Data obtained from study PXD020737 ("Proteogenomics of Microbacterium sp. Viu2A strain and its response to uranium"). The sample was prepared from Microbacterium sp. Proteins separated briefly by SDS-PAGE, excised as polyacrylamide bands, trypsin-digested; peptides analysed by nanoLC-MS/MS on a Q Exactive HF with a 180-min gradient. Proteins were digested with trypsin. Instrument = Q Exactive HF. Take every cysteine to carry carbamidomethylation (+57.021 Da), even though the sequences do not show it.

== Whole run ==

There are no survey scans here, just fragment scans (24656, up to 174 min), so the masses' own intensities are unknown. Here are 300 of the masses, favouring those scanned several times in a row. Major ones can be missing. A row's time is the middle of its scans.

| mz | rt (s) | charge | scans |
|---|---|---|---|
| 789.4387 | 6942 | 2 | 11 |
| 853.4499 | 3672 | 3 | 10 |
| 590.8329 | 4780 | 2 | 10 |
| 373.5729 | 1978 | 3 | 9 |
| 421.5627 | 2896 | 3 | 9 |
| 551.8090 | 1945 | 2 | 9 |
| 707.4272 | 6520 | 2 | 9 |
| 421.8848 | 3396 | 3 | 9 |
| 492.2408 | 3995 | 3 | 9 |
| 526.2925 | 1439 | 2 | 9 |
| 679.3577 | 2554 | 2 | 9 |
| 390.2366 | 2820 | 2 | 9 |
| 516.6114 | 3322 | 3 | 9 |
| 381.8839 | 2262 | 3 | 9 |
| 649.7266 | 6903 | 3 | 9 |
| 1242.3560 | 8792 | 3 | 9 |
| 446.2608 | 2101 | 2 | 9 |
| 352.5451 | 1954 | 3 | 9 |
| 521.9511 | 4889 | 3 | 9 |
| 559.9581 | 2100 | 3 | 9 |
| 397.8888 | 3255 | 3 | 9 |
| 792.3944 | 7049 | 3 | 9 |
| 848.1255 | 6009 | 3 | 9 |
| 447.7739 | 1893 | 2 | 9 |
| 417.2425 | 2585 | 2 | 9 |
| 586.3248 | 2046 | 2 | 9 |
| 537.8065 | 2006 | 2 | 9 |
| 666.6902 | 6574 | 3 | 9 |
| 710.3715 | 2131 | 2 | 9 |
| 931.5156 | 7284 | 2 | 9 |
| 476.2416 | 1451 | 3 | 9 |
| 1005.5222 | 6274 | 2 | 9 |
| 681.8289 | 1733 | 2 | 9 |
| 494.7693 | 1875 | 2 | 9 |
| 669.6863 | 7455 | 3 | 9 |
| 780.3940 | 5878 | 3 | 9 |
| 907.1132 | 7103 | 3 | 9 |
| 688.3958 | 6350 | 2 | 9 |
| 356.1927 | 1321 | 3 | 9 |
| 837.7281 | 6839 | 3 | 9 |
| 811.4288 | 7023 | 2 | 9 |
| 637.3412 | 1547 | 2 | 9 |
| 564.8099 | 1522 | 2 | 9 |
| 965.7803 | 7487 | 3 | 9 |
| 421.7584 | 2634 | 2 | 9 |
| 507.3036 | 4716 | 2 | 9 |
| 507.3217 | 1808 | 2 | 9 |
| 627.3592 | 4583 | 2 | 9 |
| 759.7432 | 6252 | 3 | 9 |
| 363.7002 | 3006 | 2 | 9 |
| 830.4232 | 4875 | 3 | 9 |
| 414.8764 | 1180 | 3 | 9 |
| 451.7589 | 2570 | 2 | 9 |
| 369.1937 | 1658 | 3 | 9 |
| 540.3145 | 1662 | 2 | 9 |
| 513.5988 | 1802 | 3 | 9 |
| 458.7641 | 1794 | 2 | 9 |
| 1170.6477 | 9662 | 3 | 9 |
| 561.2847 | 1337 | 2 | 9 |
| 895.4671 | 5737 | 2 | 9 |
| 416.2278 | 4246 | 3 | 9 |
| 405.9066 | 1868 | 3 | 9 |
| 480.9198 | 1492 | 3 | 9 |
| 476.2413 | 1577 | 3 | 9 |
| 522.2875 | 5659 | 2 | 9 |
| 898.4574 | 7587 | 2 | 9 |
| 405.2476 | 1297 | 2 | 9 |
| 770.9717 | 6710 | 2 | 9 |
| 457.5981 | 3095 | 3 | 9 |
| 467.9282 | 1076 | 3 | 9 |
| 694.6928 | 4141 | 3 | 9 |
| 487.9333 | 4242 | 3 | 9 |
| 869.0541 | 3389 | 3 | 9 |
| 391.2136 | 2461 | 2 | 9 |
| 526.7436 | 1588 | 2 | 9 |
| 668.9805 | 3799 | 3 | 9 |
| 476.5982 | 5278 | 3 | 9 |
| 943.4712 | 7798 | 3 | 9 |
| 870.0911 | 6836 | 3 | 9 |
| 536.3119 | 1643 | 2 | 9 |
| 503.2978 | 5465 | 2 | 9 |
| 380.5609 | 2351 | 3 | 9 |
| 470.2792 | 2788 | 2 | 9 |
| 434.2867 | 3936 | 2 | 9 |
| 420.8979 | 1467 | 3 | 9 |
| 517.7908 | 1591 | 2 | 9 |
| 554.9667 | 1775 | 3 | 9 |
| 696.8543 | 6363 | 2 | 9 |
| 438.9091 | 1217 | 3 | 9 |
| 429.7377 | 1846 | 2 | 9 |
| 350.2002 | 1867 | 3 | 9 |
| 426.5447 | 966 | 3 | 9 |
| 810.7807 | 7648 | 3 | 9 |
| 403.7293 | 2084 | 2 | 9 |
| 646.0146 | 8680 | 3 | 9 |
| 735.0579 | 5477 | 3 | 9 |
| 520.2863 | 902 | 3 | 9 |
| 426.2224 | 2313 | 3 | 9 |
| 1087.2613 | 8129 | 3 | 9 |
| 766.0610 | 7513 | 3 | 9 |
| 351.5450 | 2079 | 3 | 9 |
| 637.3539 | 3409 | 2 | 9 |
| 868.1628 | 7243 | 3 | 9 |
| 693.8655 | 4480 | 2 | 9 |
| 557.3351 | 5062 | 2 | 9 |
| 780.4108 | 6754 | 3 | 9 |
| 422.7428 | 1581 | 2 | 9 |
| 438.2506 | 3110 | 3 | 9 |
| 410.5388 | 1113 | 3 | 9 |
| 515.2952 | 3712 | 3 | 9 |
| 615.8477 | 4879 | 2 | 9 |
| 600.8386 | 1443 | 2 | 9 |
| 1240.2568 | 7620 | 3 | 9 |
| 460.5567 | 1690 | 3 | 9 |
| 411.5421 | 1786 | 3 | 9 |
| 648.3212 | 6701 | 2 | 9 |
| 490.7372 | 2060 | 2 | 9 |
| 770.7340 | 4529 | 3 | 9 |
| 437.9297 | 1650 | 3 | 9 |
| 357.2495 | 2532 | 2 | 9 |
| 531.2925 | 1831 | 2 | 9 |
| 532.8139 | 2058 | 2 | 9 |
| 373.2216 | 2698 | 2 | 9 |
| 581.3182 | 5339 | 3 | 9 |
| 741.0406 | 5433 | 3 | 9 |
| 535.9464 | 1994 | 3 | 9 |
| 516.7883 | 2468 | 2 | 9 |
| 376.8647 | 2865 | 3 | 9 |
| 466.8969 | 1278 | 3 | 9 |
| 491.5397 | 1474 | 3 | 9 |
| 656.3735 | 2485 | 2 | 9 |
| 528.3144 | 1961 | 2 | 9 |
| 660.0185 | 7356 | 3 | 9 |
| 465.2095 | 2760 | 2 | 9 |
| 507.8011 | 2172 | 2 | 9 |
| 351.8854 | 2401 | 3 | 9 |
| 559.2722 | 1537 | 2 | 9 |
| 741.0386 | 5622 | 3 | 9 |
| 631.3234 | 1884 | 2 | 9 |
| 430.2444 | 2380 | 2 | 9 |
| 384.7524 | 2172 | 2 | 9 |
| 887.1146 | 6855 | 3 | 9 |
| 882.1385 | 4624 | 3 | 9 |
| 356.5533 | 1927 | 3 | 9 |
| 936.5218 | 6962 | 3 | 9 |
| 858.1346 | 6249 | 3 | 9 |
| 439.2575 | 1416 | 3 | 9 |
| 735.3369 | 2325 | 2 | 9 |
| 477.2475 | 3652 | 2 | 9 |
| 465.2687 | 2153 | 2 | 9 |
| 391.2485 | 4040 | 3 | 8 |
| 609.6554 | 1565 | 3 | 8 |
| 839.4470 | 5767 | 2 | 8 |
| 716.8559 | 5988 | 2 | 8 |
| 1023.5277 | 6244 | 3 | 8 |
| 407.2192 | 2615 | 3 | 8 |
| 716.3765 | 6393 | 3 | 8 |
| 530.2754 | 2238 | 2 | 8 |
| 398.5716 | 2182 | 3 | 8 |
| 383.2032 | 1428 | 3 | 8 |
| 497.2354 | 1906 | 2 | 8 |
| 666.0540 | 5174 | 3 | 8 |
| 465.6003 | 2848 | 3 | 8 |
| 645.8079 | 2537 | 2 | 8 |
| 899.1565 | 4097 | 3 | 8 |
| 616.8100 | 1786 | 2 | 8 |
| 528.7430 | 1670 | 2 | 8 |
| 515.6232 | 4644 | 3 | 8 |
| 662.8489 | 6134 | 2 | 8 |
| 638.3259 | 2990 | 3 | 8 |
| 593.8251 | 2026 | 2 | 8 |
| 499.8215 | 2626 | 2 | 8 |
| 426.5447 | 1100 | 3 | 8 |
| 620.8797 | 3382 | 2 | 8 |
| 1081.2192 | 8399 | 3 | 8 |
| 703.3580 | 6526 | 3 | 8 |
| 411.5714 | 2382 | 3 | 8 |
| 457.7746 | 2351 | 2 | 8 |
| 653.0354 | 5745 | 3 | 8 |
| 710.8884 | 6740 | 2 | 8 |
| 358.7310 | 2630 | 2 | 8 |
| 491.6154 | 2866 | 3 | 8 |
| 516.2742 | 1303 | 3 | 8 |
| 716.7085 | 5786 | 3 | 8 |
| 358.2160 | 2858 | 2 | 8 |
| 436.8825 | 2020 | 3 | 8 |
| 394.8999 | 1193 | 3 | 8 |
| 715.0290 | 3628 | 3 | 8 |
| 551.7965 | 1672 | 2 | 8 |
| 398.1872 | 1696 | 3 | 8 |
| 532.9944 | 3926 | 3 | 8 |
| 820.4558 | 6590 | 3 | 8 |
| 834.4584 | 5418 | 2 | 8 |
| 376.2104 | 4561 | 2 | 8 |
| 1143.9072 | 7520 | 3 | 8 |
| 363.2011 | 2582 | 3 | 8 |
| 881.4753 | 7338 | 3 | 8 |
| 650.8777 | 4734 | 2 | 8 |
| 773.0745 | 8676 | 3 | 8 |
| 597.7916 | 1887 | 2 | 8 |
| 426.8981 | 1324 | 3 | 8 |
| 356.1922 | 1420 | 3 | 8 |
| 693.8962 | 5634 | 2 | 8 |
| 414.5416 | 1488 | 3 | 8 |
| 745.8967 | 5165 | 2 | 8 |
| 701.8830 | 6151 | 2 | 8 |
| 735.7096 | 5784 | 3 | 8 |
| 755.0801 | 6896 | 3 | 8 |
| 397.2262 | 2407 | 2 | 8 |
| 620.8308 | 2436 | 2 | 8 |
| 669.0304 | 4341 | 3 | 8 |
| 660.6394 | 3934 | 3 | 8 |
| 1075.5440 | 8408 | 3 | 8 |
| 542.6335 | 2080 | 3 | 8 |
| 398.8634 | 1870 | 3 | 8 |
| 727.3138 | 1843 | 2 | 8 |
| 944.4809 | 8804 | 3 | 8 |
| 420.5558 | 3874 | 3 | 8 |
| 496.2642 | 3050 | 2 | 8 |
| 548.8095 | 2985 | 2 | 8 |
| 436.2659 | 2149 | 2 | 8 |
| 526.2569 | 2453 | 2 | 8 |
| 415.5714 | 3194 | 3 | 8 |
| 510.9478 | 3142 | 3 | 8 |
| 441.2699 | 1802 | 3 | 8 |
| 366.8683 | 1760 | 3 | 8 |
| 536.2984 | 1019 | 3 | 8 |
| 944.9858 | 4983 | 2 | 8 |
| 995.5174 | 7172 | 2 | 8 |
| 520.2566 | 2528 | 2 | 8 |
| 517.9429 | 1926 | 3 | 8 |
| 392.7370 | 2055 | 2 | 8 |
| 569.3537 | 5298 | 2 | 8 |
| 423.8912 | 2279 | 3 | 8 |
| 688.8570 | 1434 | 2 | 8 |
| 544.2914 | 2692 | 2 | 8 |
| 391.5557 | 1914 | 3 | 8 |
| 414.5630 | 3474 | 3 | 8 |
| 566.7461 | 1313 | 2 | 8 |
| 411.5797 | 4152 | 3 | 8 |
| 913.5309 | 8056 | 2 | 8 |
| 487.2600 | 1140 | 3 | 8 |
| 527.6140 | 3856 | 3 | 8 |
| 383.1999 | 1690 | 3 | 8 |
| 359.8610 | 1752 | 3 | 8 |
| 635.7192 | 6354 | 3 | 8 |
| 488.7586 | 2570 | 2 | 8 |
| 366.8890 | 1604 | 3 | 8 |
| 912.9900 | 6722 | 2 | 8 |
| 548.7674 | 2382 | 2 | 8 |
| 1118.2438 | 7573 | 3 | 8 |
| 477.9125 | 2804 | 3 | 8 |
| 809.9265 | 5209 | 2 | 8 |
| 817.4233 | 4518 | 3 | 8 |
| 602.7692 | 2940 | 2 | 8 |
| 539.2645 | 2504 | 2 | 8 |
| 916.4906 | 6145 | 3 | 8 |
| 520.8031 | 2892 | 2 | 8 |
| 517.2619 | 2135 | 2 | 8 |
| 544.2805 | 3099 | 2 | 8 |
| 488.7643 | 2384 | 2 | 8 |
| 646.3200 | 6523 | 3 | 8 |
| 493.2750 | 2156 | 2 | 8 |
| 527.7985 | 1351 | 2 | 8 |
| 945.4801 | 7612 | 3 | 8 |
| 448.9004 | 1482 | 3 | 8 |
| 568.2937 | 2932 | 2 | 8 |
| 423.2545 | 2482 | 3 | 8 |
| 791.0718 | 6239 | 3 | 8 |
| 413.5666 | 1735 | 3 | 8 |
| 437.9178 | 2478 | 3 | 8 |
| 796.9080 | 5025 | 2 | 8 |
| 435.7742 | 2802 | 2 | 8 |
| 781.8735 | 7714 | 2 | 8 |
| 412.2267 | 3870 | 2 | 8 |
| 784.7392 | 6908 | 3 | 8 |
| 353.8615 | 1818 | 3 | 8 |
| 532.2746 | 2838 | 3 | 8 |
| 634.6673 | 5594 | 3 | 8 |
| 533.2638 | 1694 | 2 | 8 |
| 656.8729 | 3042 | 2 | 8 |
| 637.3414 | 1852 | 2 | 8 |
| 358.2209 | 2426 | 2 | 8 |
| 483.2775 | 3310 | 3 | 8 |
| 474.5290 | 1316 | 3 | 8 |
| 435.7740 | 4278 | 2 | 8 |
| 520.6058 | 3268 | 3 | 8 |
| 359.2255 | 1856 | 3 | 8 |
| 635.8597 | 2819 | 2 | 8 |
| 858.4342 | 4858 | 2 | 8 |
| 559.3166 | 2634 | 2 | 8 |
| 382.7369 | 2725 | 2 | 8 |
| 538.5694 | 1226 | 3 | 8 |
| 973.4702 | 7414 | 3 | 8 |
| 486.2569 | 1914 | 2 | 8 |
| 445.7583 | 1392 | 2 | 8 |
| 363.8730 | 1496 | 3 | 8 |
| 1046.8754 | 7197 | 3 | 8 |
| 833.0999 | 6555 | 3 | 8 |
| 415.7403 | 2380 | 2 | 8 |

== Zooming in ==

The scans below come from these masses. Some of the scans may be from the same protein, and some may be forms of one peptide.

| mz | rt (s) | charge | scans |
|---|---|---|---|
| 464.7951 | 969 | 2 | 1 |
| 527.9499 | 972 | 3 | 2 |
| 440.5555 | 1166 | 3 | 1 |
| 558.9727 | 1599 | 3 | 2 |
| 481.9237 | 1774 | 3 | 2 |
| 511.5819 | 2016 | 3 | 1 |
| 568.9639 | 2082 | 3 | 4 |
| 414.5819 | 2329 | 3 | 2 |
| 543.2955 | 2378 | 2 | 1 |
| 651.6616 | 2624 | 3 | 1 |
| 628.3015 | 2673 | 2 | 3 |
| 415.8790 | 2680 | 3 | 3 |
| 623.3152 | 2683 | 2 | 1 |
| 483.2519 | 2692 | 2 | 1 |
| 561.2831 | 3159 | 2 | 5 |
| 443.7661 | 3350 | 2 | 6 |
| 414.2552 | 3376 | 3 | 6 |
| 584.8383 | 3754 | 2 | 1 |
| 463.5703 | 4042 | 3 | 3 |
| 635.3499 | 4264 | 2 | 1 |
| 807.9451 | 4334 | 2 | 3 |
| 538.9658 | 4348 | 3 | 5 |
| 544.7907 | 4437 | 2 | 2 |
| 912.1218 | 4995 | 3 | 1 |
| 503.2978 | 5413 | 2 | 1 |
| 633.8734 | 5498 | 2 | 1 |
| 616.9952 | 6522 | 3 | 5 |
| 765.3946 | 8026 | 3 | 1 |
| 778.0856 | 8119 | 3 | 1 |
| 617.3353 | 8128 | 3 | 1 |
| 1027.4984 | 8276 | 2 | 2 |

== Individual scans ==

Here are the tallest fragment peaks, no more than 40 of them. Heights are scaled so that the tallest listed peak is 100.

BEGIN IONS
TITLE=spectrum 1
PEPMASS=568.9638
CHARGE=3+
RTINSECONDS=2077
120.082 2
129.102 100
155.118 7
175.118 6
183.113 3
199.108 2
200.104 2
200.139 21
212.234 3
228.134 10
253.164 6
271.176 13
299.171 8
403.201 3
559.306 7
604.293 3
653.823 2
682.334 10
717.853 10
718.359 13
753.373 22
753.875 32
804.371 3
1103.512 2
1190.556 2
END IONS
Peak labels: 175.118 is y1 | 403.201 is y4 | 559.306 is y5 | 604.293 is y11²⁺ | 653.823 is y12²⁺ | 682.334 is y13²⁺ | 717.853 is y14²⁺ | 753.373 is y15²⁺ | 200.139 is b2 | 271.176 is b3 | 804.371 is y7-NH3 | 1103.512 is y10-NH3 | 1190.556 is y11-NH3 | 183.113 is b2-NH3 | 253.164 is b3-H2O | 200.104 is internal AAG | 228.134 is internal AGV | 299.171 is internal AAGV | 120.082 is imm F | 718.359 is y14²⁺+i | 753.875 is y15²⁺+i
Peptide matches: {"AKAAGVSEAVFDRGGNR": 0.99}
Source protein: 50S ribosomal protein L18 (rplR, A0ACD4B450, Microbacterium maritypicum)

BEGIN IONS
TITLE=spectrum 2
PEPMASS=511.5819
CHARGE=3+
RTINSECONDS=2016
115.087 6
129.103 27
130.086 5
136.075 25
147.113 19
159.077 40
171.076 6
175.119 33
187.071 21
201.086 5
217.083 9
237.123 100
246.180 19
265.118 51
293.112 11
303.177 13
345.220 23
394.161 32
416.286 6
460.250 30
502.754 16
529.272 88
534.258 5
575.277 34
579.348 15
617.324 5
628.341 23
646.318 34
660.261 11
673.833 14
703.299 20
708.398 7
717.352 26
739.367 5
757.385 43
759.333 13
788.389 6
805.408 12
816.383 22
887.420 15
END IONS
Peak labels: 175.119 is y1 | 345.220 is y3 | 460.250 is y4 | 575.277 is y5 | 646.318 is y6 | 717.352 is y7 | 673.833 is y13²⁺ | 187.071 is b2 | 703.299 is b7 | 816.383 is b8 | 887.420 is b9 | 159.077 is a2 | 788.389 is a8
Peptide matches: {"DATGRDSLAADDVAR": 0.99}
Source protein: 3-keto-5-aminohexanoate cleavage protein (F6W70_15805, A0AAD3ZXN5, Microbacterium maritypicum)

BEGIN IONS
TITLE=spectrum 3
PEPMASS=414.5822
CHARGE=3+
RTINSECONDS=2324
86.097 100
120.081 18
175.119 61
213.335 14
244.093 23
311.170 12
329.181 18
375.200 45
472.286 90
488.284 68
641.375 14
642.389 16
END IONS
Peak labels: 175.119 is y1 | 375.200 is y3 | 488.284 is y4 | 641.375 is b6 | 86.097 is imm L/I
Peptide matches: {"ARKVGELLAER": 0.90}
Source protein: 50S ribosomal protein L18 (rplR, A0ACD4B450, Microbacterium maritypicum)

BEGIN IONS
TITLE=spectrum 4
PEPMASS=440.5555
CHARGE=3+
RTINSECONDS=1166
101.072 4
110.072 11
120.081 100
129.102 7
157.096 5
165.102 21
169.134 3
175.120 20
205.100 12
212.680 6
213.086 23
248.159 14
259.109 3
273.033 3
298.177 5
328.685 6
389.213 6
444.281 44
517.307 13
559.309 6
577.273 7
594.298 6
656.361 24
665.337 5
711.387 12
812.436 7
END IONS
Peak labels: 175.120 is y1 | 389.213 is y3 | 517.307 is y4 | 711.387 is y6 | 812.436 is y7 | 259.109 is b2-NH3 | 101.072 is imm Q | 110.072 is imm H | 120.081 is imm F
Peptide matches: {"FQTMTGHKVDR": 0.99}
Source protein: Isoleucine--tRNA ligase (ileS, A0ACD4BAE7, Microbacterium maritypicum)
Likely interfering peptide: QIHSGAAPDPVTK, 3+, precursor 440.90. Ions: 248.159 is y2 | 444.281 is y4 | 559.309 is y5 | 594.298 is b6 | 656.361 is y6 | 665.337 is b7

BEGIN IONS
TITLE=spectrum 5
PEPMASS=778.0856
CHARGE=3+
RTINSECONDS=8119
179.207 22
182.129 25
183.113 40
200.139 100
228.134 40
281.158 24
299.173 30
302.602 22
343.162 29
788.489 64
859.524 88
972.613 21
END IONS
Peak labels: 788.489 is y7 | 859.524 is y8 | 972.613 is y9 | 228.134 is b2 | 299.173 is b3 | 281.158 is b3-H2O | 200.139 is a2 | 343.162 is internal IND
Peptide matches: {"QVAINDIGSAEDFLAAVEKTLK": 0.60, "something else": 0.40}
Source protein: 30S ribosomal protein S1 (rpsA, A0ACD4B9M4, Microbacterium maritypicum), if the peptide is right

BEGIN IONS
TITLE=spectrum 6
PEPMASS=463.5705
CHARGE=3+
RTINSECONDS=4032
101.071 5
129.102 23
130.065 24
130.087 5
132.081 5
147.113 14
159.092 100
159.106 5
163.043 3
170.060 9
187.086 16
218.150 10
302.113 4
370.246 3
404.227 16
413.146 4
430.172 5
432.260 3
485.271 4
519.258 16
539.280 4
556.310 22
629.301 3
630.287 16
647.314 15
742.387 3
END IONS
Peak labels: 147.113 is y1 | 218.150 is y2 | 404.227 is y3 | 519.258 is y4 | 647.314 is y5 | 370.246 is b3 | 485.271 is b4 | 556.310 is b5 | 742.387 is b6 | 129.102 is y1-H2O | 130.087 is y1-NH3 | 629.301 is y5-H2O | 630.287 is y5-NH3 | 539.280 is b5-NH3 | 302.113 is internal DW | 430.172 is internal WQD | 101.071 is imm Q | 159.092 is imm W
Peptide matches: {"KQLDAWQDWAK": 0.99}
Source protein: Aspartate--tRNA ligase (aspS, A0ACD4B8C9, Microbacterium maritypicum)

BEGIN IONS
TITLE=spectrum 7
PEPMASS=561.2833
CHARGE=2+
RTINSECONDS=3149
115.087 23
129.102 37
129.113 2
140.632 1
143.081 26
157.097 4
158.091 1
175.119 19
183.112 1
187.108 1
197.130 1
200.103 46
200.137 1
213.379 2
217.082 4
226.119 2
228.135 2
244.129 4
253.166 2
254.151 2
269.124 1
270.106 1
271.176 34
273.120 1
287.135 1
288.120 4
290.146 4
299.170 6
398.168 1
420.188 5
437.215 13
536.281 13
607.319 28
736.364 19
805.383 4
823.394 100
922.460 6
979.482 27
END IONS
Peak labels: 175.119 is y1 | 290.146 is y2 | 437.215 is y3 | 536.281 is y4 | 607.319 is y5 | 736.364 is y6 | 823.394 is y7 | 922.460 is y8 | 979.482 is y9 | 143.081 is b2 | 200.103 is b3 | 299.170 is b4 | 158.091 is y1-NH3 | 273.120 is y2-NH3 | 420.188 is y3-NH3 | 805.383 is y7-H2O | 115.087 is a2 | 271.176 is a4 | 129.102 is internal GV-CO | 157.097 is internal GV | 187.108 is internal VS | 217.082 is internal SE | 226.119 is internal GVS-H2O | 228.135 is internal AGV | 244.129 is internal GVS | 270.106 is internal SEA-H2O | 288.120 is internal SEA | 129.113 is imm R
Peptide matches: {"AAGVSEAVFDR": 0.99}
Source protein: 50S ribosomal protein L18 (rplR, A0ACD4B450, Microbacterium maritypicum)

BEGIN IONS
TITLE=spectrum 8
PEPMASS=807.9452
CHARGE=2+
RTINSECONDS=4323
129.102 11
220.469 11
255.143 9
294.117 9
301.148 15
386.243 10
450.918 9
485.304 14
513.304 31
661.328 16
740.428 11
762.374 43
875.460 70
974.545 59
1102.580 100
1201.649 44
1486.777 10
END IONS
Peak labels: 661.328 is y6 | 762.374 is y7 | 875.460 is y8 | 974.545 is y9 | 1102.580 is y10 | 1201.649 is y11 | 1486.777 is y14 | 301.148 is b3 | 513.304 is b5 | 740.428 is b7 | 485.304 is a5
Peptide matches: {"KGDLVQVITGATQER": 0.99}
Source protein: 50S ribosomal protein L24 (rplX, A0ACD4B493, Microbacterium maritypicum)

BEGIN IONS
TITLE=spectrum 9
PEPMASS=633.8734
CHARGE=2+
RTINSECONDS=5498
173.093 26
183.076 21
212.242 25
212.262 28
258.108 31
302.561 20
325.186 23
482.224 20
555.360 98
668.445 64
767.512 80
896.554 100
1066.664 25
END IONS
Peak labels: 555.360 is y5 | 668.445 is y6 | 767.512 is y7 | 896.554 is y8 | 1066.664 is y10 | 258.108 is b3 | 183.076 is b2-H2O | 482.224 is b5-H2O | 173.093 is a2
Peptide matches: {"EAGLEVIPAIVR": 0.99}
Source protein: Chromosome partitioning protein ParB (parB, A0A4Y4B4S4, Microbacterium maritypicum)

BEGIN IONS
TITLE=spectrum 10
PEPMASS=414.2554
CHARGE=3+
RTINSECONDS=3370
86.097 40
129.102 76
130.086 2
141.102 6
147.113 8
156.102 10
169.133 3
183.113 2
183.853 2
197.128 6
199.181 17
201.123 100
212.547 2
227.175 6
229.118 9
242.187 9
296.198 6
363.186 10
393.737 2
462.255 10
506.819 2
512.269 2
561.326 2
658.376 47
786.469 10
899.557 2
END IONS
Peak labels: 147.113 is y1 | 363.186 is y3 | 462.255 is y4 | 561.326 is y5 | 658.376 is y6 | 786.469 is y7 | 393.737 is y7²⁺ | 899.557 is y8 | 506.819 is y9²⁺ | 229.118 is b2 | 129.102 is y1-H2O | 130.086 is y1-NH3 | 201.123 is a2 | 169.133 is internal PV-CO | 197.128 is internal PV | 199.181 is internal II-CO | 227.175 is internal II | 242.187 is internal LK | 296.198 is internal PVV | 512.269 is internal PVVSE | 86.097 is imm L/I
Peptide matches: {"DIILKPVVSEK": 0.99}
Source protein: 50S ribosomal protein L23 (rplW, A0ACD4B480, Microbacterium maritypicum)

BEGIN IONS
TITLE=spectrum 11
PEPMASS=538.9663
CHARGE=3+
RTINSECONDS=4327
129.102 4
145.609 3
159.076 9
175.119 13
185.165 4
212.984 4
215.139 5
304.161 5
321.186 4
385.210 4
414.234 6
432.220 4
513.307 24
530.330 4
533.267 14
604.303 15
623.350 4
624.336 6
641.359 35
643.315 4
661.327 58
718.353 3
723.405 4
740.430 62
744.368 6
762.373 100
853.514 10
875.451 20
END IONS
Same neutral mass as scan 8, at another charge and at about the same time. Shared peaks include that scan's b5, b7, y6, y7 and y8.
Peak labels: 175.119 is y1 | 304.161 is y2 | 432.220 is y3 | 533.267 is y4 | 604.303 is y5 | 661.327 is y6 | 762.373 is y7 | 875.451 is y8 | 414.234 is b4 | 513.307 is b5 | 641.359 is b6 | 321.186 is b6²⁺ | 740.430 is b7 | 853.514 is b8 | 643.315 is y6-H2O | 744.368 is y7-H2O | 623.350 is b6-H2O | 624.336 is b6-NH3 | 723.405 is b7-NH3 | 159.076 is internal TG | 215.139 is internal IT | 385.210 is internal GDLV
Peptide matches: {"KGDLVQVITGATQER": 0.99}
Source protein: 50S ribosomal protein L24 (rplX, A0ACD4B493, Microbacterium maritypicum)

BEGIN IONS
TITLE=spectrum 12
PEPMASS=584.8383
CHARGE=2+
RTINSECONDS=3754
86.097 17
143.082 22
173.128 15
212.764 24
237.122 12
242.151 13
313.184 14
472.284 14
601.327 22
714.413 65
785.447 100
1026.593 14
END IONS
Peak labels: 472.284 is y4 | 601.327 is y5 | 714.413 is y6 | 785.447 is y7 | 1026.593 is y10 | 143.082 is b2 | 242.151 is internal AGL | 313.184 is internal AAGL | 86.097 is imm L/I
Peptide matches: {"AAAGLALEVTPR": 0.90}
Source protein: biotin carboxylase (F6W70_08055, A0AAD3X595, Microbacterium maritypicum)

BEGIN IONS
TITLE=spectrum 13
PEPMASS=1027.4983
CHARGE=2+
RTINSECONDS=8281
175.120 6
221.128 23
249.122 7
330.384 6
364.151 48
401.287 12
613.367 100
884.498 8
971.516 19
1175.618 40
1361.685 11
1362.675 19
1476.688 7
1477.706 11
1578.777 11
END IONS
Peak labels: 175.120 is y1 | 401.287 is y3 | 613.367 is y5 | 884.498 is y8 | 971.516 is y9 | 1175.618 is y11 | 1361.685 is y12 | 1476.688 is y13 | 249.122 is b2 | 364.151 is b3 | 221.128 is a2
Peptide matches: {"TFDLTDWGFSGVDPDLLR": 0.99}
Source protein: ABC transporter substrate-binding protein (NMQ05_07610, A0ACD4BA90, Microbacterium maritypicum)

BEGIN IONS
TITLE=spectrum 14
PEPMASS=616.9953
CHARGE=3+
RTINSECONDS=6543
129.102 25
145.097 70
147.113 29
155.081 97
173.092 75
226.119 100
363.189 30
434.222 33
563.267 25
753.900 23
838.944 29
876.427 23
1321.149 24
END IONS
Peak labels: 147.113 is y1 | 363.189 is y3 | 434.222 is y4 | 563.267 is y5 | 876.427 is y8 | 753.900 is y13²⁺ | 838.944 is y15²⁺ | 173.092 is b2 | 129.102 is y1-H2O | 155.081 is b2-H2O | 226.119 is b3-H2O | 145.097 is a2
Peptide matches: {"ATAVVDRFLAELEASEK": 0.90}
Source protein: F0F1 ATP synthase subunit B (NMQ05_10740, A0ACD4B1V9, Microbacterium maritypicum)

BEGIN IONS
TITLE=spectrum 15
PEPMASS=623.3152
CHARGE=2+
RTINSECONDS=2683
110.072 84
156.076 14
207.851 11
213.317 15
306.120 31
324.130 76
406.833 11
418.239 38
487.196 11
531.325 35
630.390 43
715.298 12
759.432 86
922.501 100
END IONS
Peak labels: 418.239 is y4 | 531.325 is y5 | 630.390 is y6 | 759.432 is y7 | 922.501 is y8 | 324.130 is b3 | 487.196 is b4 | 715.298 is b6 | 306.120 is b3-H2O | 110.072 is imm H
Peptide matches: {"ADHYEVLGVSR": 0.99}
Source protein: Molecular chaperone DnaJ (dnaJ, A0ACD4BAN5, Microbacterium maritypicum)

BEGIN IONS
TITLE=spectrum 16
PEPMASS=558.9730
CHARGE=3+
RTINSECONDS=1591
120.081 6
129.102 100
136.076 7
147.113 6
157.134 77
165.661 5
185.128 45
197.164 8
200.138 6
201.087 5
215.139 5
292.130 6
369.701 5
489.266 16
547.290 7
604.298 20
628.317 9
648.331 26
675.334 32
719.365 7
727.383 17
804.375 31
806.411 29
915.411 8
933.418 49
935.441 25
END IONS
Peak labels: 547.290 is y5 | 648.331 is y6 | 719.365 is y7 | 806.411 is y8 | 935.441 is y9
Peptide matches: {"KIVAEAKESATTEAAR": 0.90}
Source protein: F0F1 ATP synthase subunit B (NMQ05_10740, A0ACD4B1V9, Microbacterium maritypicum)
Likely interfering peptide: ALEEADGDVAK, 2+, precursor 559.27. Ions: 147.113 is y1 | 185.128 is b2 | 489.266 is y5 | 604.298 is y6 | 675.334 is y7 | 804.375 is y8 | 933.418 is y9

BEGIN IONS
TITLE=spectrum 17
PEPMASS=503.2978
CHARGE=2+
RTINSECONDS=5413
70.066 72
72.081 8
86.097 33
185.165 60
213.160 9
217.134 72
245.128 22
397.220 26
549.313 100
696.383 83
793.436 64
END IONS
Peak labels: 549.313 is y5 | 696.383 is y6 | 793.436 is y7 | 397.220 is y7²⁺ | 213.160 is b2 | 185.165 is a2 | 217.134 is internal PF-CO | 245.128 is internal PF | 70.066 is imm P | 72.081 is imm V | 86.097 is imm L/I
Peptide matches: {"LVPFGAFVR": 0.90}
Source protein: 30S ribosomal protein S1 (rpsA, A0ACD4B9M4, Microbacterium maritypicum)

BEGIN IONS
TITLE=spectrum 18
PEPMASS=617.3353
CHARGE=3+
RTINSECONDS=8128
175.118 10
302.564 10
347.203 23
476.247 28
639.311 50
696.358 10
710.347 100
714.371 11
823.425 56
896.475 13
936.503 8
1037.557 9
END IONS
Peak labels: 175.118 is y1 | 347.203 is y3 | 476.247 is y4 | 639.311 is y5 | 710.347 is y6 | 823.425 is y7 | 936.503 is y8 | 1037.557 is y9 | 714.371 is b6 | 696.358 is b6-H2O | 896.475 is b8-H2O
Peptide matches: {"QLTEELVTLLAYEATR": 0.99}
Source protein: Uracil phosphoribosyltransferase (upp, A0ACD4B8R1, Microbacterium maritypicum)

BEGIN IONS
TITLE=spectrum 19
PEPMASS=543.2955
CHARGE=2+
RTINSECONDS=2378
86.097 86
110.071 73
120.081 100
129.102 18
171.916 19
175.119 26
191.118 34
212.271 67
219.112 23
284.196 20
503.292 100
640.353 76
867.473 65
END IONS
Peak labels: 175.119 is y1 | 503.292 is y5 | 640.353 is y6 | 867.473 is y9 | 219.112 is b2 | 191.118 is a2 | 86.097 is imm L/I | 110.071 is imm H | 120.081 is imm F
Peptide matches: {"FAGGLHSIAGR": 0.90}
Source protein: Probable cell division protein WhiA (whiA, A0A4Y4B8D2, Microbacterium maritypicum)

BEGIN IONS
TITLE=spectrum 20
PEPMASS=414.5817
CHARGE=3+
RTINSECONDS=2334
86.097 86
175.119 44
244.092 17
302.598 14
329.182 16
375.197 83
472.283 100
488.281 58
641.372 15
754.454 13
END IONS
The same precursor as scan 3 and at about the same time. Recurring here: that scan's b6, y1, y3 and y4.
Peak labels: 175.119 is y1 | 375.197 is y3 | 488.281 is y4 | 641.372 is b6 | 754.454 is b7 | 86.097 is imm L/I
Peptide matches: {"ARKVGELLAER": 0.90}
Source protein: 50S ribosomal protein L18 (rplR, A0ACD4B450, Microbacterium maritypicum)

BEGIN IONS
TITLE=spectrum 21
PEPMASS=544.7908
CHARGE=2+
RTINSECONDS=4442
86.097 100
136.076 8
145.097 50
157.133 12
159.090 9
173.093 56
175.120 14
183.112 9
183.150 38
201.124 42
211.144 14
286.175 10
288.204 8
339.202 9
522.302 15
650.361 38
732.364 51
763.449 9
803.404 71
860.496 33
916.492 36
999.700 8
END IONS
Peak labels: 175.120 is y1 | 288.204 is y2 | 732.364 is y5 | 803.404 is y6 | 916.492 is y7 | 173.093 is b2 | 286.175 is b3 | 339.202 is b4-H2O | 145.097 is a2 | 86.097 is imm L/I | 159.090 is imm W
Peptide matches: {"TAIAWEELR": 0.99}
Source protein: Probable cell division protein WhiA (whiA, A0A4Y4B8D2, Microbacterium maritypicum)
Likely interfering peptide: EVPIQAIYR, 2+, precursor 544.81. Ions: 522.302 is y4 | 650.361 is y5 | 763.449 is y6 | 860.496 is y7

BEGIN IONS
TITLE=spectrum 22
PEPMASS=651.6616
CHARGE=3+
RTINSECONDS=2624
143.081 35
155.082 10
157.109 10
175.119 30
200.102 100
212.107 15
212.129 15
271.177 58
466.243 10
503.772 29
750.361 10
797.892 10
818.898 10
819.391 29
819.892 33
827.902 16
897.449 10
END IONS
Against scan 7, the neutral mass is about 831.41 Da heavier. Shared peaks include scan 7's b2, b3 and y1.
Peak labels: 175.119 is y1 | 466.243 is y4 | 503.772 is y9²⁺ | 827.902 is y15²⁺ | 143.081 is b2 | 200.102 is b3 | 157.109 is y1-H2O | 818.898 is y15-H2O²⁺ | 819.391 is y15-NH3²⁺ | 897.449 is y17-NH3²⁺ | 819.892 is y15-NH3²⁺+i
Peptide matches: {"AAGVSEAVFDRGGNRYAGR": 0.90}
Source protein: 50S ribosomal protein L18 (rplR, A0ACD4B450, Microbacterium maritypicum)

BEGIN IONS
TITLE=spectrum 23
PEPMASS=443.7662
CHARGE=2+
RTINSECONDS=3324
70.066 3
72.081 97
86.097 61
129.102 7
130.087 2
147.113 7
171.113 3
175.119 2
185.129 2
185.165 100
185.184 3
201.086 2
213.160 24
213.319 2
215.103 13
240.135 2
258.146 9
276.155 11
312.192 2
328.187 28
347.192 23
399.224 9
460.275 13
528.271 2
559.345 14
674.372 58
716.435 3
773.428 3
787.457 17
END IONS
Peak labels: 147.113 is y1 | 276.155 is y2 | 347.192 is y3 | 460.275 is y4 | 559.345 is y5 | 674.372 is y6 | 787.457 is y7 | 213.160 is b2 | 328.187 is b3 | 129.102 is y1-H2O | 130.087 is y1-NH3 | 258.146 is y2-H2O | 185.165 is a2 | 185.129 is internal LA | 201.086 is internal AE | 215.103 is internal DV | 399.224 is internal DVLA | 72.081 is imm V | 86.097 is imm L/I
Peptide matches: {"VLDVLAEK": 0.99}
Source protein: 50S ribosomal protein L24 (rplX, A0ACD4B493, Microbacterium maritypicum)

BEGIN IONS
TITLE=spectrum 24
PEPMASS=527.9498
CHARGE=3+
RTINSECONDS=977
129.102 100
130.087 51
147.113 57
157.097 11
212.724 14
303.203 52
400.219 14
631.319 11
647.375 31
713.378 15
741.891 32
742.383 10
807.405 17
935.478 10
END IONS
Peak labels: 147.113 is y1 | 303.203 is y3 | 647.375 is y6 | 713.378 is y12²⁺ | 741.891 is y13²⁺ | 157.097 is b2 | 807.405 is b7 | 935.478 is b8 | 130.087 is y1-NH3 | 400.219 is y4-H2O | 631.319 is b11-H2O²⁺ | 129.102 is a2
Peptide matches: {"VGHRVEEQTKDGVK": 0.90}
Source protein: 50S ribosomal protein L24 (rplX, A0ACD4B493, Microbacterium maritypicum)

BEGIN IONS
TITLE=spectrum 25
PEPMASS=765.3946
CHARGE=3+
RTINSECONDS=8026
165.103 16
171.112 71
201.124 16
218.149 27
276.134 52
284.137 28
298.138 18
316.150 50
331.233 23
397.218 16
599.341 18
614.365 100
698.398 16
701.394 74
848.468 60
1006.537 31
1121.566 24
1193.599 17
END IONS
Peak labels: 218.149 is y2 | 331.233 is y3 | 614.365 is y5 | 701.394 is y6 | 848.468 is y7 | 1006.537 is y9 | 1121.566 is y10 | 171.112 is b2 | 599.341 is b6 | 698.398 is b7 | 201.124 is y2-NH3 | 276.134 is internal FQ | 284.137 is internal PW | 298.138 is internal LDS-H2O | 316.150 is internal LDS
Peptide matches: {"AVLDSLVFQEADGTFSPWLAK": 0.99}
Source protein: ABC transporter substrate-binding protein (NMQ05_07610, A0ACD4BA90, Microbacterium maritypicum)

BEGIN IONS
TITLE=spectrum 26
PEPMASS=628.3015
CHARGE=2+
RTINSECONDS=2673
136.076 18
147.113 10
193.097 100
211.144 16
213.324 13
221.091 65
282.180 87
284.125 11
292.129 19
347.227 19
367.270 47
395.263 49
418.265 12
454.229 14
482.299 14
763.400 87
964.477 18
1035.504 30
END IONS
Peak labels: 147.113 is y1 | 763.400 is y7 | 964.477 is y9 | 1035.504 is y10 | 221.091 is b2 | 292.129 is b3 | 193.097 is a2 | 284.125 is internal PAD | 454.229 is internal PADAV | 136.076 is imm Y
Peptide matches: {"GYASNPADAVYK": 0.90}
Source protein: ABC transporter substrate-binding protein (NMQ05_03915, A0ACD4B8U1, Microbacterium maritypicum)

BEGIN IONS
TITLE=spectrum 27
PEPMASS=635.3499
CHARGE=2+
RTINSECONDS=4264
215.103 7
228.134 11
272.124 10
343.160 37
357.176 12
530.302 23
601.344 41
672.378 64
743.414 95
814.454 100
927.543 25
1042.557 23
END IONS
Peak labels: 530.302 is y5 | 601.344 is y6 | 672.378 is y7 | 743.414 is y8 | 814.454 is y9 | 927.543 is y10 | 1042.557 is y11 | 228.134 is b3 | 343.160 is b4 | 215.103 is internal VD | 272.124 is internal GVD
Peptide matches: {"AGVDLAAAAAQVGR": 0.99}
Source protein: PadR family transcriptional regulator (PWF71_01240, A0AAJ5VBQ6, Microbacterium maritypicum)

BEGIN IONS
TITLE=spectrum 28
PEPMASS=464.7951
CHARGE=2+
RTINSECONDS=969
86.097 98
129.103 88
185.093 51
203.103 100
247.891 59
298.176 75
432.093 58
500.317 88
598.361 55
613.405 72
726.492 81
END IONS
Peak labels: 500.317 is y5 | 613.405 is y6 | 726.492 is y7 | 203.103 is b2 | 129.103 is y1-H2O | 185.093 is b2-H2O | 298.176 is b3-H2O | 86.097 is imm L/I
Peptide matches: {"TTIIGAKPK": 0.90}
Source protein: Thioredoxin (trxA, A0ACD4B5X6, Microbacterium maritypicum)

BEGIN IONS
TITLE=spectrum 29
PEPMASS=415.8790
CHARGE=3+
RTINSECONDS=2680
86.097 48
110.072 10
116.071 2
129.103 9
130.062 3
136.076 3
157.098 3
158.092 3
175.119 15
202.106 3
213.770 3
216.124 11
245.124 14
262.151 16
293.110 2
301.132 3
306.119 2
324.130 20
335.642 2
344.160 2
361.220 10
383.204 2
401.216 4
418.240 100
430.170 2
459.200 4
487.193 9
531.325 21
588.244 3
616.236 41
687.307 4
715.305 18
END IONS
The same neutral mass as scan 15, at another charge and at about the same time. Shared peaks include that scan's b3, b4, b6, y4 and y5.
Peak labels: 175.119 is y1 | 262.151 is y2 | 361.220 is y3 | 418.240 is y4 | 531.325 is y5 | 324.130 is b3 | 487.193 is b4 | 616.236 is b5 | 715.305 is b6 | 158.092 is y1-NH3 | 245.124 is y2-NH3 | 401.216 is y4-NH3 | 306.119 is b3-H2O | 459.200 is a4 | 588.244 is a5 | 687.307 is a6 | 129.103 is internal GV-CO | 157.098 is internal GV | 430.170 is internal HYE | 86.097 is imm L/I | 110.072 is imm H | 136.076 is imm Y
Peptide matches: {"ADHYEVLGVSR": 0.99}
Source protein: Molecular chaperone DnaJ (dnaJ, A0ACD4BAN5, Microbacterium maritypicum)

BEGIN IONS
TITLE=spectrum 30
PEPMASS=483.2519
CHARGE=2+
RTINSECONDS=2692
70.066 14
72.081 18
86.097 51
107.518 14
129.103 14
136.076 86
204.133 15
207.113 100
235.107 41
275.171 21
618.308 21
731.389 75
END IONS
Peak labels: 204.133 is y2 | 275.171 is y3 | 618.308 is y6 | 731.389 is y7 | 235.107 is b2 | 129.103 is y1-H2O | 207.113 is a2 | 72.081 is imm V | 86.097 is imm L/I | 136.076 is imm Y
Peptide matches: {"AYLDEVAGK": 0.99}
Source protein: Chromosome partitioning protein ParB (parB, A0A4Y4B4S4, Microbacterium maritypicum)

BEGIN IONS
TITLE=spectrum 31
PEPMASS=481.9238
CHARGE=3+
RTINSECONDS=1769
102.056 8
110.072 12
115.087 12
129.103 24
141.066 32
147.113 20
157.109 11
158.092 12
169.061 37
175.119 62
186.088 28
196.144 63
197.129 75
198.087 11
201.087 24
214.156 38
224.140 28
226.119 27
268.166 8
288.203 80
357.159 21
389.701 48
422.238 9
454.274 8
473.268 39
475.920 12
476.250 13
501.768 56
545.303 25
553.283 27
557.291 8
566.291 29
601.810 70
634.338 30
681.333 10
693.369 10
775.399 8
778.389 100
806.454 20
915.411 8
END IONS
Peak labels: 175.119 is y1 | 288.203 is y2 | 545.303 is y5 | 775.399 is y7 | 501.768 is y9²⁺ | 566.291 is y10²⁺ | 601.810 is y11²⁺ | 157.109 is y1-H2O | 158.092 is y1-NH3 | 557.291 is y10-H2O²⁺ | 224.140 is b2-H2O | 214.156 is a2 | 475.920 is precursor-H2O³⁺ | 476.250 is precursor-NH3³⁺ | 102.056 is imm E
Peptide matches: {"QLAEARTEAGEIR": 0.99}
Source protein: F0F1 ATP synthase subunit B (NMQ05_10740, A0ACD4B1V9, Microbacterium maritypicum)

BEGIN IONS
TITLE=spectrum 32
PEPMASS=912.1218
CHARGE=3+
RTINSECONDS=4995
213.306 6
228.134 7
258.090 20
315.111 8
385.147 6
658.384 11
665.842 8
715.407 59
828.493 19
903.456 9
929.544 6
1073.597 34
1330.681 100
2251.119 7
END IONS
Peak labels: 658.384 is y6 | 715.407 is y7 | 828.493 is y8 | 929.544 is y9 | 1073.597 is y11 | 1330.681 is y13 | 665.842 is y13²⁺ | 228.134 is b3 | 903.456 is b9 | 258.090 is internal PC | 315.111 is internal PCG
Peptide matches: {"AGVATQEFVSNNSVPCGSTIGPITATR": 0.90}
Source protein: M18 family aminopeptidase (PWF71_14280, A0AAJ5VA27, Microbacterium maritypicum)

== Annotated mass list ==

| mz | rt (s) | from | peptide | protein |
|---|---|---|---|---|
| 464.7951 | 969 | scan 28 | TTIIGAKPK | trxA |
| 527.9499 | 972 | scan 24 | VGHRVEEQTKDGVK | rplX |
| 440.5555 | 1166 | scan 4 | FQTMTGHKVDR | ileS |
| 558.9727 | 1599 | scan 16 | KIVAEAKESATTEAAR | F0F1 ATP synthase subunit B (A0ACD4B1V9) |
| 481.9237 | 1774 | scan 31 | QLAEARTEAGEIR | F0F1 ATP synthase subunit B (A0ACD4B1V9) |
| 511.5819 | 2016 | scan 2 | DATGRDSLAADDVAR | 3-keto-5-aminohexanoate cleavage protein (A0AAD3ZXN5) |
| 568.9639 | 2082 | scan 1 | AKAAGVSEAVFDRGGNR | rplR |
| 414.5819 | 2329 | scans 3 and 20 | ARKVGELLAER | rplR |
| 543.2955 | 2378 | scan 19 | FAGGLHSIAGR | whiA |
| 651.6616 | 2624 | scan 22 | AAGVSEAVFDRGGNRYAGR | rplR |
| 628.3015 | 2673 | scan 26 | GYASNPADAVYK | ABC transporter substrate-binding protein (A0ACD4B8U1) |
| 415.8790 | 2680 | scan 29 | ADHYEVLGVSR | dnaJ |
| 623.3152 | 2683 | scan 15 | ADHYEVLGVSR | dnaJ |
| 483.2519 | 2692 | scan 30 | AYLDEVAGK | parB |
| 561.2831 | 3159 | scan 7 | AAGVSEAVFDR | rplR |
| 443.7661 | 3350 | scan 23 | VLDVLAEK | rplX |
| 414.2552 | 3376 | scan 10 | DIILKPVVSEK | rplW |
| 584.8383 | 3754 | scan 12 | AAAGLALEVTPR | biotin carboxylase (A0AAD3X595) |
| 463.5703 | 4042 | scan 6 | KQLDAWQDWAK | aspS |
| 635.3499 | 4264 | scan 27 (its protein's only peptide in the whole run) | AGVDLAAAAAQVGR | PadR family transcriptional regulator (A0AAJ5VBQ6) (rests on one peptide) |
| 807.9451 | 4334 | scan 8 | KGDLVQVITGATQER | rplX |
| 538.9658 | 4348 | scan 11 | KGDLVQVITGATQER | rplX |
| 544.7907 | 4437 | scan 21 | TAIAWEELR | whiA |
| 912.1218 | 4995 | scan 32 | AGVATQEFVSNNSVPCGSTIGPITATR | M18 family aminopeptidase (A0AAJ5VA27) |
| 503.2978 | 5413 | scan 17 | LVPFGAFVR | rpsA |
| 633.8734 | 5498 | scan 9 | EAGLEVIPAIVR | parB |
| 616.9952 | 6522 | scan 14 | ATAVVDRFLAELEASEK | F0F1 ATP synthase subunit B (A0ACD4B1V9) |
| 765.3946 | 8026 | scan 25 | AVLDSLVFQEADGTFSPWLAK | ABC transporter substrate-binding protein (A0ACD4BA90) |
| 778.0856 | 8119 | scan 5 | QVAINDIGSAEDFLAAVEKTLK (uncertain) | rpsA, if the peptide is right |
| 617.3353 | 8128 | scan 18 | QLTEELVTLLAYEATR | upp |
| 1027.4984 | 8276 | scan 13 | TFDLTDWGFSGVDPDLLR | ABC transporter substrate-binding protein (A0ACD4BA90) |

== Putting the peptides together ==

- Scans 1, 3, 7, 20 and 22: 4 peptides of 50S ribosomal protein L18 (rplR, A0ACD4B450, Microbacterium maritypicum). These scans cover residues 73-104 of its 119 residues.
- Scans 8, 11, 23 and 24: 3 peptides of 50S ribosomal protein L24 (rplX, A0ACD4B493, Microbacterium maritypicum). These scans cover residues 6-20, 30-37 and 91-104 of its 119 residues.
- Scans 9 and 30: 2 peptides of Chromosome partitioning protein ParB (parB, A0A4Y4B4S4, Microbacterium maritypicum). These scans cover residues 124-135 and 269-277 of its 323 residues.
- Scans 13 and 25: 2 peptides of ABC transporter substrate-binding protein (NMQ05_07610, A0ACD4BA90, Microbacterium maritypicum). These scans cover residues 69-89 and 433-450 of its 537 residues.
- Scans 14, 16 and 31: 3 peptides of F0F1 ATP synthase subunit B (NMQ05_10740, A0ACD4B1V9, Microbacterium maritypicum). These scans cover residues 83-95, 104-119 and 165-181 of its 184 residues.
- Scans 19 and 21: 2 peptides of Probable cell division protein WhiA (whiA, A0A4Y4B8D2, Microbacterium maritypicum). These scans cover residues 32-42 and 204-212 of its 325 residues.